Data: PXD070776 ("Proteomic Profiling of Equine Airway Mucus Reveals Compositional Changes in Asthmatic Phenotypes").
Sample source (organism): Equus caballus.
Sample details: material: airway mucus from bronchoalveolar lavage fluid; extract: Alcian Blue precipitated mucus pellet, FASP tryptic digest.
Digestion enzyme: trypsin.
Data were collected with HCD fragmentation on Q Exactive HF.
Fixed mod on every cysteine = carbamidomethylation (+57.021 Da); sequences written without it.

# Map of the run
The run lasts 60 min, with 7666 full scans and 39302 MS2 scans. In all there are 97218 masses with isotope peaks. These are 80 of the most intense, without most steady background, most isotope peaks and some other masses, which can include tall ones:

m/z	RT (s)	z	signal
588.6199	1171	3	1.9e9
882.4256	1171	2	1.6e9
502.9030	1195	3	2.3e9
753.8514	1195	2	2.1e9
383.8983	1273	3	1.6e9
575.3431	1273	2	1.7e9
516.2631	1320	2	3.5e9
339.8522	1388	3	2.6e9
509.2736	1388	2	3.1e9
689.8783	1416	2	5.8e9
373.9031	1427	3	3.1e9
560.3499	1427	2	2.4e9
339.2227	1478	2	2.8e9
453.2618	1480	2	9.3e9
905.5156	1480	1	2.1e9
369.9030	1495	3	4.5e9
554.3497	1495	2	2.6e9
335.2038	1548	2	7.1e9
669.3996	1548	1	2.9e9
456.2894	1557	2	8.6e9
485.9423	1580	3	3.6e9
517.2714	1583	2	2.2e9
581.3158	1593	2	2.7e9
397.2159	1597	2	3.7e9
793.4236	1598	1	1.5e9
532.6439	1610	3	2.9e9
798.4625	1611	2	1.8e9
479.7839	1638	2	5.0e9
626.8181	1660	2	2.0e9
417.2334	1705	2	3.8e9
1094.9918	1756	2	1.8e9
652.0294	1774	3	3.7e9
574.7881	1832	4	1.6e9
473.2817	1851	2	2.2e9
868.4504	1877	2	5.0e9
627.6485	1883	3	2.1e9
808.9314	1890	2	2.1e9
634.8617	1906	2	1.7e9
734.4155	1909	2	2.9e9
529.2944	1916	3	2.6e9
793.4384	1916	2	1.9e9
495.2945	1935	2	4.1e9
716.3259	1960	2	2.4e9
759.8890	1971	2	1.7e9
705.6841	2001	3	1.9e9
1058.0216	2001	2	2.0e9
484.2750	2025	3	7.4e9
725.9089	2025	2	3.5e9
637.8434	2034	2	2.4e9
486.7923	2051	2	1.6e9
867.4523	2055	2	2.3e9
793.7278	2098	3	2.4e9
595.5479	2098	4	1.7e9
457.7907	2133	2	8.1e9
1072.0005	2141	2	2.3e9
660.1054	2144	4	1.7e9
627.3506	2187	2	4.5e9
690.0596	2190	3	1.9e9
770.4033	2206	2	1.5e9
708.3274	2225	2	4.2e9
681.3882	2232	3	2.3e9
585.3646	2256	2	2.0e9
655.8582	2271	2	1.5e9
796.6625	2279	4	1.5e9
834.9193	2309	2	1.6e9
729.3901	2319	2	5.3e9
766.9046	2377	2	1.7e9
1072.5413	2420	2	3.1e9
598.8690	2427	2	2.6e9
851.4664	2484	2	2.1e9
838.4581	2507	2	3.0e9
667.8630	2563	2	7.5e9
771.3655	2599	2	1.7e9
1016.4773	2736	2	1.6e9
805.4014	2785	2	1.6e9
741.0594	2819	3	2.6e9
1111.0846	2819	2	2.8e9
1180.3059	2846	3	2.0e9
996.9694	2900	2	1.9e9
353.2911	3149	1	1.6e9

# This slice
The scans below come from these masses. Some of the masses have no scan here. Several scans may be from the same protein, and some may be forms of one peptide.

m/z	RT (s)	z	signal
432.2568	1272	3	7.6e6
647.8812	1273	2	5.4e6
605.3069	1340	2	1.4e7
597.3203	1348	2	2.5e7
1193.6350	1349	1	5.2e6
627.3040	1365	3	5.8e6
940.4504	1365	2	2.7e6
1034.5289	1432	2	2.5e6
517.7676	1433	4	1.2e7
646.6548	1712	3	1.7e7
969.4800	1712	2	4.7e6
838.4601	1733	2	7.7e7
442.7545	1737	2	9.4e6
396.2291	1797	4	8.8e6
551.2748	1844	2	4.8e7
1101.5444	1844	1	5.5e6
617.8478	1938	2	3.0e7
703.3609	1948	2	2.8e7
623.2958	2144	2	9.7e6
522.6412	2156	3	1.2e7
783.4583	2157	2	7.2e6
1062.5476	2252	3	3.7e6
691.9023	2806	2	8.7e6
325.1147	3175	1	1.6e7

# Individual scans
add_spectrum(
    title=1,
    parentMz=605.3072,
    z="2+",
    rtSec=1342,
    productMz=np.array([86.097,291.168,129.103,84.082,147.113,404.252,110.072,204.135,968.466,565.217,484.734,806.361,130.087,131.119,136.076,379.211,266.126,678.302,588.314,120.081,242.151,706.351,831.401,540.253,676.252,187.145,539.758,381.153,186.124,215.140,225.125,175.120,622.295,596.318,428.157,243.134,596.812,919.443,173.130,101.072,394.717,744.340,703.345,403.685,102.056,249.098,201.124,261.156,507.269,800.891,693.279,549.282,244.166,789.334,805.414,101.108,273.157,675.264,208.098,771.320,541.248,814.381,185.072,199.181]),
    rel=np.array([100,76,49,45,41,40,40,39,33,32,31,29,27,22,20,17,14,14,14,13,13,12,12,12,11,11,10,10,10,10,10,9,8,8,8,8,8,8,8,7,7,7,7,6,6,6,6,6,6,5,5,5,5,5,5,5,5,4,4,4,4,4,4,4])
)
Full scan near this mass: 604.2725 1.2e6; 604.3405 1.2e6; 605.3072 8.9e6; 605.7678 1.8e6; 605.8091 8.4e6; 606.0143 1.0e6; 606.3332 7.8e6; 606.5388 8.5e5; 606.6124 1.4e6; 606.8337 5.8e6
Peaks accounted for: 147.113: y1 +K, 204.135: y2 +G, 291.168: y3 +S, 404.252: y4 +L, 403.685: b6^2+, 129.103: y1-18, 130.087: y1-17, 186.124: y2-18, 273.157: y3-18, 84.082: imm K-17, 86.097: imm L/I, 101.108: imm K, 102.056: imm E, 136.076: imm Y
Ranking:
1. YIEDERLSGK [45%]

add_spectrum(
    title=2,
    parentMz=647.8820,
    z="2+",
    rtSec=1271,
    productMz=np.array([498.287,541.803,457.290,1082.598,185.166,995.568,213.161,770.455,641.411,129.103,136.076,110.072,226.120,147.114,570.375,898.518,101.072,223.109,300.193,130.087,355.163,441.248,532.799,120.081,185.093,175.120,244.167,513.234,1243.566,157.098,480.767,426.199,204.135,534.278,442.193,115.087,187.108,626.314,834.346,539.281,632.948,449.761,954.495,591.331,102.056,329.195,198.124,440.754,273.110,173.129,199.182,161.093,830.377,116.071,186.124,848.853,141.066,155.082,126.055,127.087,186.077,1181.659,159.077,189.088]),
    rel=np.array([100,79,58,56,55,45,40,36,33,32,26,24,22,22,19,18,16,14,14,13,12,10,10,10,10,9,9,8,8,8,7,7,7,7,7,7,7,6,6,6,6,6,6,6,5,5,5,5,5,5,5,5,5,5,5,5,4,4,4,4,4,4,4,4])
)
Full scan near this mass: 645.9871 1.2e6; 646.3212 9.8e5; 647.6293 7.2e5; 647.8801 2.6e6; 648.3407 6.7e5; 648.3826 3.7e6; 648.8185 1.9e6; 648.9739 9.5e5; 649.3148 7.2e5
Peaks accounted for: 147.114: y1 +K, 457.290: y4 +PGR, 570.375: y5 +L, 641.411: y6 +A, 770.455: y7 +E, 898.518: y8 +Q, 449.761: y8^2+, 995.568: y9 +P, 498.287: y9^2+, 1082.598: y10 +S, 541.803: y10^2+, 1181.659: y11 +V, 213.161: b2 +IV, 300.193: b3 +S, 129.103: y1-18, 130.087: y1-17, 440.754: y8-18^2+, 441.248: y8-17^2+, 532.799: y10-18^2+, 185.166: a2, 127.087: PG-28 internal, 155.082: PG internal, 157.098: SP-28 internal, 185.093: SP internal, 187.108: VS internal, 198.124: PQ-28 internal, 226.120: PQ internal, 355.163: PQE internal, 426.199: PQEA internal, 442.193: SPQE internal, 539.281: PQEAL internal, 101.072: imm Q, 102.056: imm E
Ranking:
1. IVSPQEALPGRK [98%]

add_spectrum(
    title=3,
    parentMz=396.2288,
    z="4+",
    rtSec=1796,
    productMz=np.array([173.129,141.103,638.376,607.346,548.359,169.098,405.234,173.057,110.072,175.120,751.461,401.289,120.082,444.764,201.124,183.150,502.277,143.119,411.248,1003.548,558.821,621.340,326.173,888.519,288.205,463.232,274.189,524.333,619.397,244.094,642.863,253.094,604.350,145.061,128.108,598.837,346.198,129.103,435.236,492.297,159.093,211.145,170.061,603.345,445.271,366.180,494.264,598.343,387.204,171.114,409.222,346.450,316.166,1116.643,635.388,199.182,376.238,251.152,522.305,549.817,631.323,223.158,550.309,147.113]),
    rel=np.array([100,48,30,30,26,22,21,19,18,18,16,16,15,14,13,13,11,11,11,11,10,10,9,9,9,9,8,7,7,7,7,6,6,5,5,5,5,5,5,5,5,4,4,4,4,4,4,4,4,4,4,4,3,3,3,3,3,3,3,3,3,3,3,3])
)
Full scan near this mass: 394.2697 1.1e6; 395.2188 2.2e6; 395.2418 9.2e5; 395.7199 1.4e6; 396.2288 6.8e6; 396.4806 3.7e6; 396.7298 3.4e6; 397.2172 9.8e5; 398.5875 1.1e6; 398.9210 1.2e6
Peaks accounted for: 175.120: y1 +R, 274.189: y2 +V, 411.248: y3 +H, 524.333: y4 +L, 638.376: y5 +N, 751.461: y6 +I, 376.238: y6^2+, 888.519: y7 +H, 444.764: y7^2+, 1003.548: y8 +D, 502.277: y8^2+, 558.821: y9^2+ +L, 607.346: y10^2+ +P, 405.234: y10^3+, 642.863: y11^2+ +A, 346.198: y12^4+ +P, 201.124: b2 +SL, 549.817: y9-18^2+, 550.309: y9-17^2+, 598.343: y10-18^2+, 598.837: y10-17^2+, 173.129: a2, 141.103: PA-28 internal, 169.098: PA internal, 183.150: LP-28 internal, 211.145: LP internal, 223.158: HI-28 internal, 251.152: HI internal, 253.094: DH internal, 326.173: PLD internal, 366.180: LDH internal, 463.232: PLDH internal, 494.264: PAPLD internal, 631.323: PAPLDH internal, 110.072: imm H, 346.450: y12^4+ iso1
Ranking:
1. SLPAPLDHINLHVR [99%]

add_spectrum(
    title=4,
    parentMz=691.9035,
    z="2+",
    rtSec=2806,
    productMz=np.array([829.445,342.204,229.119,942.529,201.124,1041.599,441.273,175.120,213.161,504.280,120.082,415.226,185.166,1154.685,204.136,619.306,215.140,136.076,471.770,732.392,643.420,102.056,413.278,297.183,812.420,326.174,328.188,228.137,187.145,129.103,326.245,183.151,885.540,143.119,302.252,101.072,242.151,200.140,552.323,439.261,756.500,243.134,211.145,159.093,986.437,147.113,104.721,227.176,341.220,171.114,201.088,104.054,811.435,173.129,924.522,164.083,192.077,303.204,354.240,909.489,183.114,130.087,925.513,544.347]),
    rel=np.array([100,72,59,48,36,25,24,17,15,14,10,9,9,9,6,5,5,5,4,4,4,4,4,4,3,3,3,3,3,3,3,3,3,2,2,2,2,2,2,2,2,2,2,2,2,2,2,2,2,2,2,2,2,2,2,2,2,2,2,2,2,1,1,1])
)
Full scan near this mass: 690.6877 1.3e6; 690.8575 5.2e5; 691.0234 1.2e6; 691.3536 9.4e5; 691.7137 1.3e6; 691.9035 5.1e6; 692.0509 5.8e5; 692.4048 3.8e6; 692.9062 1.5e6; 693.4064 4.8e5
Peaks accounted for: 175.120: y1 +R, 504.280: y4 +LTD, 619.306: y5 +D, 732.392: y6 +L, 829.445: y7 +P, 415.226: y7^2+, 942.529: y8 +L, 471.770: y8^2+, 1041.599: y9 +V, 1154.685: y10 +L, 229.119: b2 +DI, 342.204: b3 +L, 441.273: b4 +V, 811.435: y7-18, 812.420: y7-17, 924.522: y8-18, 201.124: a2, 413.278: a4, 183.151: LP-28 internal, 185.166: LV-28 internal, 187.145: LT-28 internal, 211.145: LP internal, 213.161: LV internal, 215.140: LT internal, 227.176: IL internal, 326.174: PLD internal, 326.245: ILV internal
Ranking:
1. DILVLPLDLTDR [99%]

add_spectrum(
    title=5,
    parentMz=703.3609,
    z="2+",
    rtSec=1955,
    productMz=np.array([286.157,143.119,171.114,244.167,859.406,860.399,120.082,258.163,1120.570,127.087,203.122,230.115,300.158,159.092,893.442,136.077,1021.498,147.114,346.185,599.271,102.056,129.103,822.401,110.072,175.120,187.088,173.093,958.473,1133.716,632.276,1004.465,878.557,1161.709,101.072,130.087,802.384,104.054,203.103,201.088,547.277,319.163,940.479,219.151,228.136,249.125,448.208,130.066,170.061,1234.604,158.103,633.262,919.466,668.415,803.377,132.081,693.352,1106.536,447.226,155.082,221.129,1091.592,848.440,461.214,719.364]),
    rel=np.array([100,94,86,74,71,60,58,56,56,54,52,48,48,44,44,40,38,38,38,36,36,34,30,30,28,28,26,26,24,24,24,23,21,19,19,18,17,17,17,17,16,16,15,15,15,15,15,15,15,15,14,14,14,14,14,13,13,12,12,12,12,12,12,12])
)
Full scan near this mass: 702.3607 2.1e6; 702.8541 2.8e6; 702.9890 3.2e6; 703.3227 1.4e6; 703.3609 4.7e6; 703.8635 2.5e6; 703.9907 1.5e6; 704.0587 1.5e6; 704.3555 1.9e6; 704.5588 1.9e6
Peaks accounted for: 147.114: y1 +K, 319.163: y3 +GD, 448.208: y4 +E, 547.277: y5 +V, 822.401: y7 +FQ, 893.442: y8 +A, 447.226: y8^2+, 1021.498: y9 +Q, 1120.570: y10 +V, 286.157: b2 +VW, 129.103: y1-18, 130.087: y1-17, 1004.465: y9-17, 258.163: a2, 101.072: imm Q, 102.056: imm E, 120.082: imm F, 159.092: imm W
Ranking:
1. VWVQAFQVEGDK [99%]

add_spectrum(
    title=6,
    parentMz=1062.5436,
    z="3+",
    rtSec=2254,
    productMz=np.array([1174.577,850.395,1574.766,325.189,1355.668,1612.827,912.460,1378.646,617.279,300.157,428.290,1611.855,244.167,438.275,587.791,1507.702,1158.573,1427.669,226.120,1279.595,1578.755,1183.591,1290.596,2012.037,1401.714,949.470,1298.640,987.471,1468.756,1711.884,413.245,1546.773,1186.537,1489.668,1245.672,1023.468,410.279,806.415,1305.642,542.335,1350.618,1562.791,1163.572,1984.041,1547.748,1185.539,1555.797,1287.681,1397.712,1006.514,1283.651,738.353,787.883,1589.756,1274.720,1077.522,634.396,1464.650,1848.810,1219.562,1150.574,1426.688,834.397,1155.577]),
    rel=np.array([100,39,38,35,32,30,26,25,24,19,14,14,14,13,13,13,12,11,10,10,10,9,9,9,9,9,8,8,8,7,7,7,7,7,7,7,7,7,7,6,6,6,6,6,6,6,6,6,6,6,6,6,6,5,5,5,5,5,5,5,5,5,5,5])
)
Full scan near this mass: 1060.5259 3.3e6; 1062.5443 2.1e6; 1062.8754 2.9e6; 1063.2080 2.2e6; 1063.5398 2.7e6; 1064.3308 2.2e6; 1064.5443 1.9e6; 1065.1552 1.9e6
Peaks accounted for: 850.395: y8, 949.470: y9 +V, 1077.522: y10 +Q, 1174.577: y11 +P, 587.791: y11^2+, 1401.714: y13 +NI, 1611.855: y15 +PL, 806.415: y15^2+, 1397.712: y25^2+, 987.471: b8, 1378.646: b11 +YEV, 738.353: b12^2+ +P, 1574.766: b13 +V, 787.883: b13^2+, 2012.037: b17, 1006.514: b17^2+, 1283.651: y23-17^2+, 1546.773: a13, 1984.041: a17, 226.120: PQ internal, 325.189: PLN internal, 438.275: PLNI internal, 634.396: PVPLNI internal
Ranking:
1. IYDPNNNRYEVPVPLNIPQVPSSTSESR [90%]

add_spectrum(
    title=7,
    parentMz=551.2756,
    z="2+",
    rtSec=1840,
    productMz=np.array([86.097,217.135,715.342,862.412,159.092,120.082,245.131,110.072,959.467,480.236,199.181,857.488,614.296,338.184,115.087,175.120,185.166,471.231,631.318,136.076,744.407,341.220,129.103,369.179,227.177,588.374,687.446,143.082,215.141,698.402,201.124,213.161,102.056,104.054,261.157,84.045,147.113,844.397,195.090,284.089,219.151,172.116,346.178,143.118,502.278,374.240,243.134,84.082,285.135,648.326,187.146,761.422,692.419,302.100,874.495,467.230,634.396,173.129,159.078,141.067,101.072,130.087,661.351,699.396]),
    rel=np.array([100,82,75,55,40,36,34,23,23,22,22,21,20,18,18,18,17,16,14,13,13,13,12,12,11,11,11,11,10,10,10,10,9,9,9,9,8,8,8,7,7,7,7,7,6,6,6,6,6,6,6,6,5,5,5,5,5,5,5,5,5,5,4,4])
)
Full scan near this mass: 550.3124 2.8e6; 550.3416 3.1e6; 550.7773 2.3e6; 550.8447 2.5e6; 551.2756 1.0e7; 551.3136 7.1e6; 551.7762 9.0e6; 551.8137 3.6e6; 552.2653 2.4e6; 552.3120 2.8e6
Peaks accounted for: 175.120: y1 +R, 338.184: y2 +Y, 467.230: y3 +E, 614.296: y4 +F, 715.342: y5 +T, 862.412: y6 +F, 959.467: y7 +P, 480.236: y7^2+, 143.082: b2 +AA, 844.397: y6-18, 471.231: y7-18^2+, 115.087: a2, 346.178: PFT internal, 84.045: imm E-18, 102.056: imm E, 120.082: imm F, 136.076: imm Y
Ranking:
1. AAPFTFEYR [99%]
Another precursor seems to contribute: MILLEVNNR, charge 2, m/z 551.31; its peaks: 245.131: b2, 502.278: y4, 631.318: y5, 744.407: y6, 857.488: y7

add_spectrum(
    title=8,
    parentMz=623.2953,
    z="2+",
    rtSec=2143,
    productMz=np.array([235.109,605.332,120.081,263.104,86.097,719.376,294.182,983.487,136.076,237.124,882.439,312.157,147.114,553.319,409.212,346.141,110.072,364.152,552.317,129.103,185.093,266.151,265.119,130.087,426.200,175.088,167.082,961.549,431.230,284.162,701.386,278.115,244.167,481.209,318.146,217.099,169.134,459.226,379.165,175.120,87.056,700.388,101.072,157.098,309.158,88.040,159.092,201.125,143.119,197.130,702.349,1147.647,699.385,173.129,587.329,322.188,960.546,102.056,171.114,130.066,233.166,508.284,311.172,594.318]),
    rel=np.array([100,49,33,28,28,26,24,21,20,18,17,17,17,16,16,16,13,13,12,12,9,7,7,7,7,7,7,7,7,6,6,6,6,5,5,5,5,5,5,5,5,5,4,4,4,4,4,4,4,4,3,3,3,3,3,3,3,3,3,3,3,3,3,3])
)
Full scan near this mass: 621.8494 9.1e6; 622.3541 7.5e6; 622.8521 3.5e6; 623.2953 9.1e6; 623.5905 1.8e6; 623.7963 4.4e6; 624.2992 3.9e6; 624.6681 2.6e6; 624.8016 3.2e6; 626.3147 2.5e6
Peaks accounted for: 147.114: y1 +K, 294.182: y2 +F, 409.212: y3 +D, 508.284: y4 +V, 605.332: y5 +P, 719.376: y6 +N, 882.439: y7 +Y, 983.487: y8 +T, 263.104: b2 +DF, 364.152: b3 +T, 129.103: y1-18, 130.087: y1-17, 702.349: y6-17, 346.141: b3-18, 88.040: a1, 235.109: a2, 169.134: PV-28 internal, 197.130: PV internal, 237.124: TY-28 internal, 265.119: TY internal, 278.115: YN internal, 311.172: NPV internal, 312.157: PVD internal, 379.165: TYN internal, 426.200: NPVD internal, 459.226: PVDF internal, 87.056: imm N, 120.081: imm F, 136.076: imm Y
Ranking:
1. DFTYNPVDFK [99%]

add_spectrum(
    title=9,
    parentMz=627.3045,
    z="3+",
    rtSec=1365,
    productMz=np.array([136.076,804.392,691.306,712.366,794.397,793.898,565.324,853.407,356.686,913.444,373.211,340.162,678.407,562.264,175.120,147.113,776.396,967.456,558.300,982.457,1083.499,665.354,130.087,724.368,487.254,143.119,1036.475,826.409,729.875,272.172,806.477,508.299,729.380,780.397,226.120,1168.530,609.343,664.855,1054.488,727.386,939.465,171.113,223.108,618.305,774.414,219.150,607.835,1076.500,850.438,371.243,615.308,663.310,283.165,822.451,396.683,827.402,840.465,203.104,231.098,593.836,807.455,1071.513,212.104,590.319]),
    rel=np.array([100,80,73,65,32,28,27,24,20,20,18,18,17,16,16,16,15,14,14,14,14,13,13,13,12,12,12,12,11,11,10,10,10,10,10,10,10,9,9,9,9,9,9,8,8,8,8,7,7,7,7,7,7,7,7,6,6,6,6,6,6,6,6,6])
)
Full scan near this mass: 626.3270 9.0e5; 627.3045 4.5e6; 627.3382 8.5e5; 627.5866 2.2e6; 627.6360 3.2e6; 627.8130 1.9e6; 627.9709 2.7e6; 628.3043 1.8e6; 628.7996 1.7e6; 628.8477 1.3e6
Peaks accounted for: 147.113: y1 +K, 373.211: y3 +PE, 487.254: y4 +N, 615.308: y5 +Q, 712.366: y6 +P, 356.686: y6^2+, 826.409: y7 +N, 913.444: y8 +S, 1076.500: y9 +Y, 562.264: b4, 691.306: b5 +E, 804.392: b6 +L, 967.456: b7 +Y, 1054.488: b8 +S, 1168.530: b9 +N, 130.087: y1-17, 1036.475: b8-18, 663.310: a5, 776.396: a6, 939.465: a7, 212.104: NP internal, 226.120: PQ internal, 340.162: NPQ internal, 136.076: imm Y
Ranking:
1. REFEELYSNPQNPEK [99%]

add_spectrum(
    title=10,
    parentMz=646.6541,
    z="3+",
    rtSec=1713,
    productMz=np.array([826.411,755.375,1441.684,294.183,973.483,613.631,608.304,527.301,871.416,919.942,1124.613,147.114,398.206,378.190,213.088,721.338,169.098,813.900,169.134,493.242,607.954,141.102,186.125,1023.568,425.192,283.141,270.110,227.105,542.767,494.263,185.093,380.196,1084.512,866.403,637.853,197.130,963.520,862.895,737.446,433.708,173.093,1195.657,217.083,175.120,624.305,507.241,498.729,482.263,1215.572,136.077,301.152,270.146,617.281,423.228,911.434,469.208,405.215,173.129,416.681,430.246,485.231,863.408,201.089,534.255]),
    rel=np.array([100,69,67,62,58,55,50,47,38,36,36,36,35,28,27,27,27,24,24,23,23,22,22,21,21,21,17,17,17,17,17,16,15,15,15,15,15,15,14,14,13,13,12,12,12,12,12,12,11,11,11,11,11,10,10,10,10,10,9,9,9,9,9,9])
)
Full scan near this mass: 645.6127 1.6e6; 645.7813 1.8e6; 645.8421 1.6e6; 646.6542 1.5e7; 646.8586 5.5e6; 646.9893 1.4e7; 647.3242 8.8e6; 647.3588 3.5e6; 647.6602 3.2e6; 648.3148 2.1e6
Peaks accounted for: 147.114: y1 +K, 294.183: y2 +F, 423.228: y3 +E, 494.263: y4 +A, 608.304: y5 +N, 755.375: y6 +F, 378.190: y6^2+, 826.411: y7 +A, 973.483: y8 +F, 1215.572: y10 +NQ, 1441.684: y12 +PE, 721.338: y12^2+, 813.900: y14^2+ +GK, 871.416: y15^2+ +D, 919.942: y16^2+ +P, 613.631: y16^3+, 197.130: b2 +VP, 405.215: y3-18, 1084.512: y9-17, 542.767: y9-17^2+, 862.895: y15-17^2+, 911.434: y16-17^2+, 169.134: a2, 173.093: AE-28 internal, 185.093: PD-28 internal, 186.125: GK internal, 201.089: AE internal, 213.088: PD internal, 227.105: PE internal, 270.110: PDG internal, 301.152: DGK internal, 398.206: PDGK internal, 469.208: PENQ internal, 624.305: PDGKPE internal
Ranking:
1. VPDGKPENQFAFNAEFK [99%]

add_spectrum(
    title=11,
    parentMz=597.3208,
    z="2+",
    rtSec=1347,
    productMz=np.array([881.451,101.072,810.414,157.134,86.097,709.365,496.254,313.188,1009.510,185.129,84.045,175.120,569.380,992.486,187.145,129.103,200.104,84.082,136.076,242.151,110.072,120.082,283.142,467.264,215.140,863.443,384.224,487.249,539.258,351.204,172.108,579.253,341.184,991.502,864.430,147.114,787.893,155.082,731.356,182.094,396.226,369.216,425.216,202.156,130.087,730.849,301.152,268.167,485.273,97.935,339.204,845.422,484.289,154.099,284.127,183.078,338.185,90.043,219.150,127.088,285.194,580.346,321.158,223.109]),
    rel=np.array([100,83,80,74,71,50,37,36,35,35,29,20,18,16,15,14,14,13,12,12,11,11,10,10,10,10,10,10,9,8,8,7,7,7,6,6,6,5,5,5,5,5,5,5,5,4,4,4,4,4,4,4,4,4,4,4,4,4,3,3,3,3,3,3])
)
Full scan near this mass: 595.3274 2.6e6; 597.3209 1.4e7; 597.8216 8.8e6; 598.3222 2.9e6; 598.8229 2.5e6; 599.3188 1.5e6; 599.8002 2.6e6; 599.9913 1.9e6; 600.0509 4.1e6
Peaks accounted for: 175.120: y1 +R, 338.185: y2 +Y, 425.216: y3 +S, 539.258: y4 +N, 709.365: y6 +IG, 810.414: y7 +T, 881.451: y8 +A, 1009.510: y9 +Q, 185.129: b2 +AL, 313.188: b3 +Q, 384.224: b4 +A, 485.273: b5 +T, 321.158: y2-17, 579.253: y5-17, 863.443: y8-18, 864.430: y8-17, 991.502: y9-18, 992.486: y9-17, 496.254: y9-18^2+, 467.264: b5-18, 580.346: b6-18, 157.134: a2, 285.194: a3, 172.108: QA-28 internal, 187.145: TI-28 internal, 200.104: QA internal, 215.140: TI internal, 242.151: LQ internal, 283.142: QAT-18 internal, 301.152: QAT internal, 84.045: imm Q-17, 86.097: imm L/I, 101.072: imm Q, 136.076: imm Y
Ranking:
1. ALQATIGNSYR [99%]

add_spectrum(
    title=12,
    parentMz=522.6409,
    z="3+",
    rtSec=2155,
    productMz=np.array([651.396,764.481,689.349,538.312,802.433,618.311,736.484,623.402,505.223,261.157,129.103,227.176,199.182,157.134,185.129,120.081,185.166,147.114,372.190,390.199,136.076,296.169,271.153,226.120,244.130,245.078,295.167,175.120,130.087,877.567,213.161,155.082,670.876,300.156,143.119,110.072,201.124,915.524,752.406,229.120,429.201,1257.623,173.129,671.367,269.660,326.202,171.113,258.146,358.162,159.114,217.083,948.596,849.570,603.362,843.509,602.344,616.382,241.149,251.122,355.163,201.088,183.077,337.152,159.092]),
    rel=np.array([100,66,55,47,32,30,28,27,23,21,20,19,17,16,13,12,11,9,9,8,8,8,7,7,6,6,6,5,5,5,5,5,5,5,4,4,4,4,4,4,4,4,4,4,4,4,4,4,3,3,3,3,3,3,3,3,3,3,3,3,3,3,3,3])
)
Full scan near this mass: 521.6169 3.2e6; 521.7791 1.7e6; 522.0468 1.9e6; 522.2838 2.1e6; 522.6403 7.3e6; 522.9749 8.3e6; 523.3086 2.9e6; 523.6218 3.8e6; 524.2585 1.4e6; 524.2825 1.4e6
Peaks accounted for: 147.114: y1 +K, 261.157: y2 +N, 390.199: y3 +E, 505.223: y4 +D, 618.311: y5 +L, 689.349: y6 +A, 802.433: y7 +I, 915.524: y8 +I, 271.153: b2 +RN, 241.149: b4^2+ +PL, 538.312: b5 +G, 269.660: b5^2+, 651.396: b6 +L, 326.202: b6^2+, 764.481: b7 +I, 877.567: b8 +I, 948.596: b9 +A, 129.103: y1-18, 130.087: y1-17, 244.130: y2-17, 372.190: y3-18, 623.402: a6, 736.484: a7, 849.570: a8, 143.119: LG-28 internal, 157.134: IA-28 internal, 171.113: LG internal, 185.129: IA internal, 199.182: LI-28 internal, 201.124: LD-28 internal, 217.083: DE-28 internal, 227.176: LI internal, 229.120: LD internal, 245.078: DE internal, 300.156: ALD internal, 358.162: LDE internal, 429.201: ALDE internal
Ranking:
1. RNPLGLIIALDENK [99%]

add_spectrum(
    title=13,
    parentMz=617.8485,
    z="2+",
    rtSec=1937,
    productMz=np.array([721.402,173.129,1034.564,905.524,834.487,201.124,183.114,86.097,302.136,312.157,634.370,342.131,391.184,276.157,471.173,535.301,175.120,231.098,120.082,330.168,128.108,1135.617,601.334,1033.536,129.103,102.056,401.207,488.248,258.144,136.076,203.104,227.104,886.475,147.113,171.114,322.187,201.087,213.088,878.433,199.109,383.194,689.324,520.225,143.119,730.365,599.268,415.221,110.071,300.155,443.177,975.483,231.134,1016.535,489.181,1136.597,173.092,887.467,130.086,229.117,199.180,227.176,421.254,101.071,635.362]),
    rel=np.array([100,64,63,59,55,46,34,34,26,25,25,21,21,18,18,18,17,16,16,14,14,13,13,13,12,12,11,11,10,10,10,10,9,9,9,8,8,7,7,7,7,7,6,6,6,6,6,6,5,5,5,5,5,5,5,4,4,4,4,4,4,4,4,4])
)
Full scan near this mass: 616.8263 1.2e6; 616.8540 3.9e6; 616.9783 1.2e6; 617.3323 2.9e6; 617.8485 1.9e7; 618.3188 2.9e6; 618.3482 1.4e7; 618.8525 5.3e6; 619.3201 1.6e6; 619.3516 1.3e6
Peaks accounted for: 175.120: y1 +R, 322.187: y2 +F, 421.254: y3 +V, 535.301: y4 +N, 634.370: y5 +V, 721.402: y6 +S, 834.487: y7 +L, 905.524: y8 +A, 1034.564: y9 +E, 1135.617: y10 +T, 201.124: b2 +VT, 330.168: b3 +E, 401.207: b4 +A, 183.114: b2-18, 312.157: b3-18, 383.194: b4-18, 173.129: a2, 173.092: EA-28 internal, 201.087: EA internal, 203.104: TE-28 internal, 213.088: TE-18 internal, 231.098: TE internal, 302.136: TEA internal, 415.221: TEAL internal, 86.097: imm L/I, 102.056: imm E, 120.082: imm F
Ranking:
1. VTEALSVNVFR [99%]

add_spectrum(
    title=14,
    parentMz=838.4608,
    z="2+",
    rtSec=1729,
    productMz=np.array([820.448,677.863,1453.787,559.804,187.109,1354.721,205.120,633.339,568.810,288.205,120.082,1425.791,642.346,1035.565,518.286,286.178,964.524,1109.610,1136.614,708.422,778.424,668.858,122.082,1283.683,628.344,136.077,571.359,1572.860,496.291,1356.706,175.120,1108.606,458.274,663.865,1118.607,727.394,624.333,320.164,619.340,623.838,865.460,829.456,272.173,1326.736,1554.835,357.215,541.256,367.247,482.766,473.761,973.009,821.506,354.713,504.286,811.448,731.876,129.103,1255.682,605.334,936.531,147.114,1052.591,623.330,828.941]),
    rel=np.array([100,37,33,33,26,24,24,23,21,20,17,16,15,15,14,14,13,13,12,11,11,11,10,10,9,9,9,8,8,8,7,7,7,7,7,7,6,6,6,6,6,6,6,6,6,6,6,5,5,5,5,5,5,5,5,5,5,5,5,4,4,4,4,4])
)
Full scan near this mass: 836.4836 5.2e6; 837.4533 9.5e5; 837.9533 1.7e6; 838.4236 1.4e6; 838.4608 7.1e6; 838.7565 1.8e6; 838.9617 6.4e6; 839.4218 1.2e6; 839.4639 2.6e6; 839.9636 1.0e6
Peaks accounted for: 175.120: y1 +R, 288.205: y2 +I, 504.286: y4 +TD, 605.334: y5 +T, 1108.606: y10, 623.330: y11^2+ +H, 1356.706: y12-18, 828.941: prec-17^2+, 136.077: imm Y, 1109.610: y10 iso1
Ranking:
1. VLSEHGYGLITTDIR selected as M+2 [70%]

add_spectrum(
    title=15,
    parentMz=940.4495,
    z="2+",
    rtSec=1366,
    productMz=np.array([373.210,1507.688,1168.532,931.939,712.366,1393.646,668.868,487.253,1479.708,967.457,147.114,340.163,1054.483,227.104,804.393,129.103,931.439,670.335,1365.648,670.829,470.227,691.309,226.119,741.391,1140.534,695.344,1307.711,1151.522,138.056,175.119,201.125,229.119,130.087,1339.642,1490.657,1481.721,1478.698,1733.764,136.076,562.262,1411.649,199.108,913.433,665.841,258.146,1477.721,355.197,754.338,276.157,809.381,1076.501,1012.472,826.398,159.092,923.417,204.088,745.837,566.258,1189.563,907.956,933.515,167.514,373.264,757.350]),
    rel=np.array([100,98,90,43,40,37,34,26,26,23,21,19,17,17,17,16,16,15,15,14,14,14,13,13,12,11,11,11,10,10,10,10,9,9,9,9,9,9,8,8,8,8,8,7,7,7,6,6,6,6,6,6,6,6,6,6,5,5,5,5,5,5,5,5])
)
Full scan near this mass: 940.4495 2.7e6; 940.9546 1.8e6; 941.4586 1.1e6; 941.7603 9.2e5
The same neutral mass as scan 9, in a different charge state and at about the same time. Shared peaks include that scan's b8, b9, y1, y3, y4, y6, y8 and y9.
Peaks accounted for: 147.114: y1 +K, 276.157: y2 +E, 373.210: y3 +P, 487.253: y4 +N, 712.366: y6 +PQ, 913.433: y8 +SN, 1076.501: y9 +Y, 562.262: b4, 691.309: b5 +E, 804.393: b6 +L, 967.457: b7 +Y, 1054.483: b8 +S, 1168.532: b9 +N, 1393.646: b11 +PQ, 1507.688: b12 +N, 754.338: b12^2+, 1733.764: b14 +PE, 129.103: y1-18, 130.087: y1-17, 258.146: y2-18, 355.197: y3-18, 470.227: y4-17, 695.344: y6-17, 809.381: y7-17, 1490.657: b12-17, 745.837: b12-17^2+, 1140.534: a9, 1365.648: a11, 931.439: prec-18^2+, 931.939: prec-17^2+, 199.108: PE-28 internal, 226.119: PQ internal, 227.104: PE internal, 340.163: NPQ internal, 566.258: PQNPE internal, 136.076: imm Y
Ranking:
1. REFEELYSNPQNPEK [99%]

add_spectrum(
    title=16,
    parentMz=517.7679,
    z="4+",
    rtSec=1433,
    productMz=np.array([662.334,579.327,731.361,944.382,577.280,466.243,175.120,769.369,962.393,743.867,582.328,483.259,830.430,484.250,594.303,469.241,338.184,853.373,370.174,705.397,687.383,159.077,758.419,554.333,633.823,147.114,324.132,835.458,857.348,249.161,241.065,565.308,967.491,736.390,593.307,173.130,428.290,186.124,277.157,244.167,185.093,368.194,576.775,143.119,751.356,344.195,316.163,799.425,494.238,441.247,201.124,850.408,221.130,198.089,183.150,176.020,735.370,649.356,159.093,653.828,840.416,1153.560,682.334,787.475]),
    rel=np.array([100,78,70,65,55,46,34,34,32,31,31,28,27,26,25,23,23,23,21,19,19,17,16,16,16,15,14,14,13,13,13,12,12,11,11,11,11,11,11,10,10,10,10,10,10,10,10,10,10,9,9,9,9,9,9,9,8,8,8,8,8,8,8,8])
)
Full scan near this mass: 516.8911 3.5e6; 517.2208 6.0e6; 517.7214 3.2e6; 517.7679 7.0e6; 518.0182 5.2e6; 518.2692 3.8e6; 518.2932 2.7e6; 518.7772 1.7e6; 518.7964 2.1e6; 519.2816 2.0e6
Peaks accounted for: 175.120: y1 +R, 338.184: y2 +Y, 466.243: y3 +Q, 594.303: y4 +Q, 731.361: y5 +H, 830.430: y6 +V, 967.491: y7 +H, 484.250: y7^2+, 1153.560: y9 +GE, 577.280: y9^2+, 633.823: y10^2+ +L, 662.334: y11^2+ +G, 743.867: y12^2+ +Y, 483.259: b5, 582.328: b6 +V, 653.828: y11-17^2+, 183.150: a2, 554.333: a6, 159.077: SA internal, 185.093: PS internal, 324.132: GEH internal, 370.174: PSAN internal, 469.241: PSANV internal
Ranking:
1. LPSANVYGLGEHVHQQYR [99%]

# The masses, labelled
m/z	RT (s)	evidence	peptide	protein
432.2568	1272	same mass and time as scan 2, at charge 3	IVSPQEALPGRK	MSRA
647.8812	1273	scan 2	IVSPQEALPGRK	MSRA
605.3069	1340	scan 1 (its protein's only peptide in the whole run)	YIEDERLSGK (only a guess)	MON2, if the peptide is right (rests on one peptide)
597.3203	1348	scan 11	ALQATIGNSYR	LAMP1
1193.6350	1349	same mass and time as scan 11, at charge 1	ALQATIGNSYR	LAMP1
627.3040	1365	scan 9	REFEELYSNPQNPEK	MGAM
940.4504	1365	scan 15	REFEELYSNPQNPEK	MGAM
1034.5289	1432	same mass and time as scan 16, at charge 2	LPSANVYGLGEHVHQQYR	MGAM
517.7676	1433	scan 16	LPSANVYGLGEHVHQQYR	MGAM
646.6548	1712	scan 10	VPDGKPENQFAFNAEFK	PPA1
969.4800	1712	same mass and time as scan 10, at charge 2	VPDGKPENQFAFNAEFK	PPA1
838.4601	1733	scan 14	VLSEHGYGLITTDIR selected as M+2 (uncertain)	MSRA, if the peptide is right
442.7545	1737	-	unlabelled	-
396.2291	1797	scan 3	SLPAPLDHINLHVR	MGAM
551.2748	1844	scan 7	AAPFTFEYR	PPA1
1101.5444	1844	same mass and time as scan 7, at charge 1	AAPFTFEYR	PPA1
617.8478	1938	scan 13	VTEALSVNVFR	LAMP1
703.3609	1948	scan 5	VWVQAFQVEGDK	LAMP1
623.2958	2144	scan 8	DFTYNPVDFK	MGAM
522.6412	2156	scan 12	RNPLGLIIALDENK	MGAM
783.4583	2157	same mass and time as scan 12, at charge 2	RNPLGLIIALDENK	MGAM
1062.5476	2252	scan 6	IYDPNNNRYEVPVPLNIPQVPSSTSESR	MGAM
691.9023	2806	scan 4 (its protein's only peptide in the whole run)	DILVLPLDLTDR	DHRS7 (rests on one peptide)
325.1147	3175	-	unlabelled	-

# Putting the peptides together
- Scans 3, 6, 8, 9, 12, 15 and 16: 6 peptides of Maltase-glucoamylase (MGAM, A0A3Q2LDB5). These scans cover residues 286-303, 450-459, 863-876, 1082-1109, 1424-1438 and 1727-1740 of its 1885 residues.
- Scans 5, 11 and 13: 3 peptides of Lysosome-associated membrane glycoprotein 1 (LAMP1, A0A9L0TAL9). These scans cover residues 347-357 and 366-388 of its 437 residues.
- Scans 7 and 10: 2 peptides of inorganic diphosphatase (PPA1, L7MRR5). These scans cover residues 31-39 and 216-232 of its 310 residues.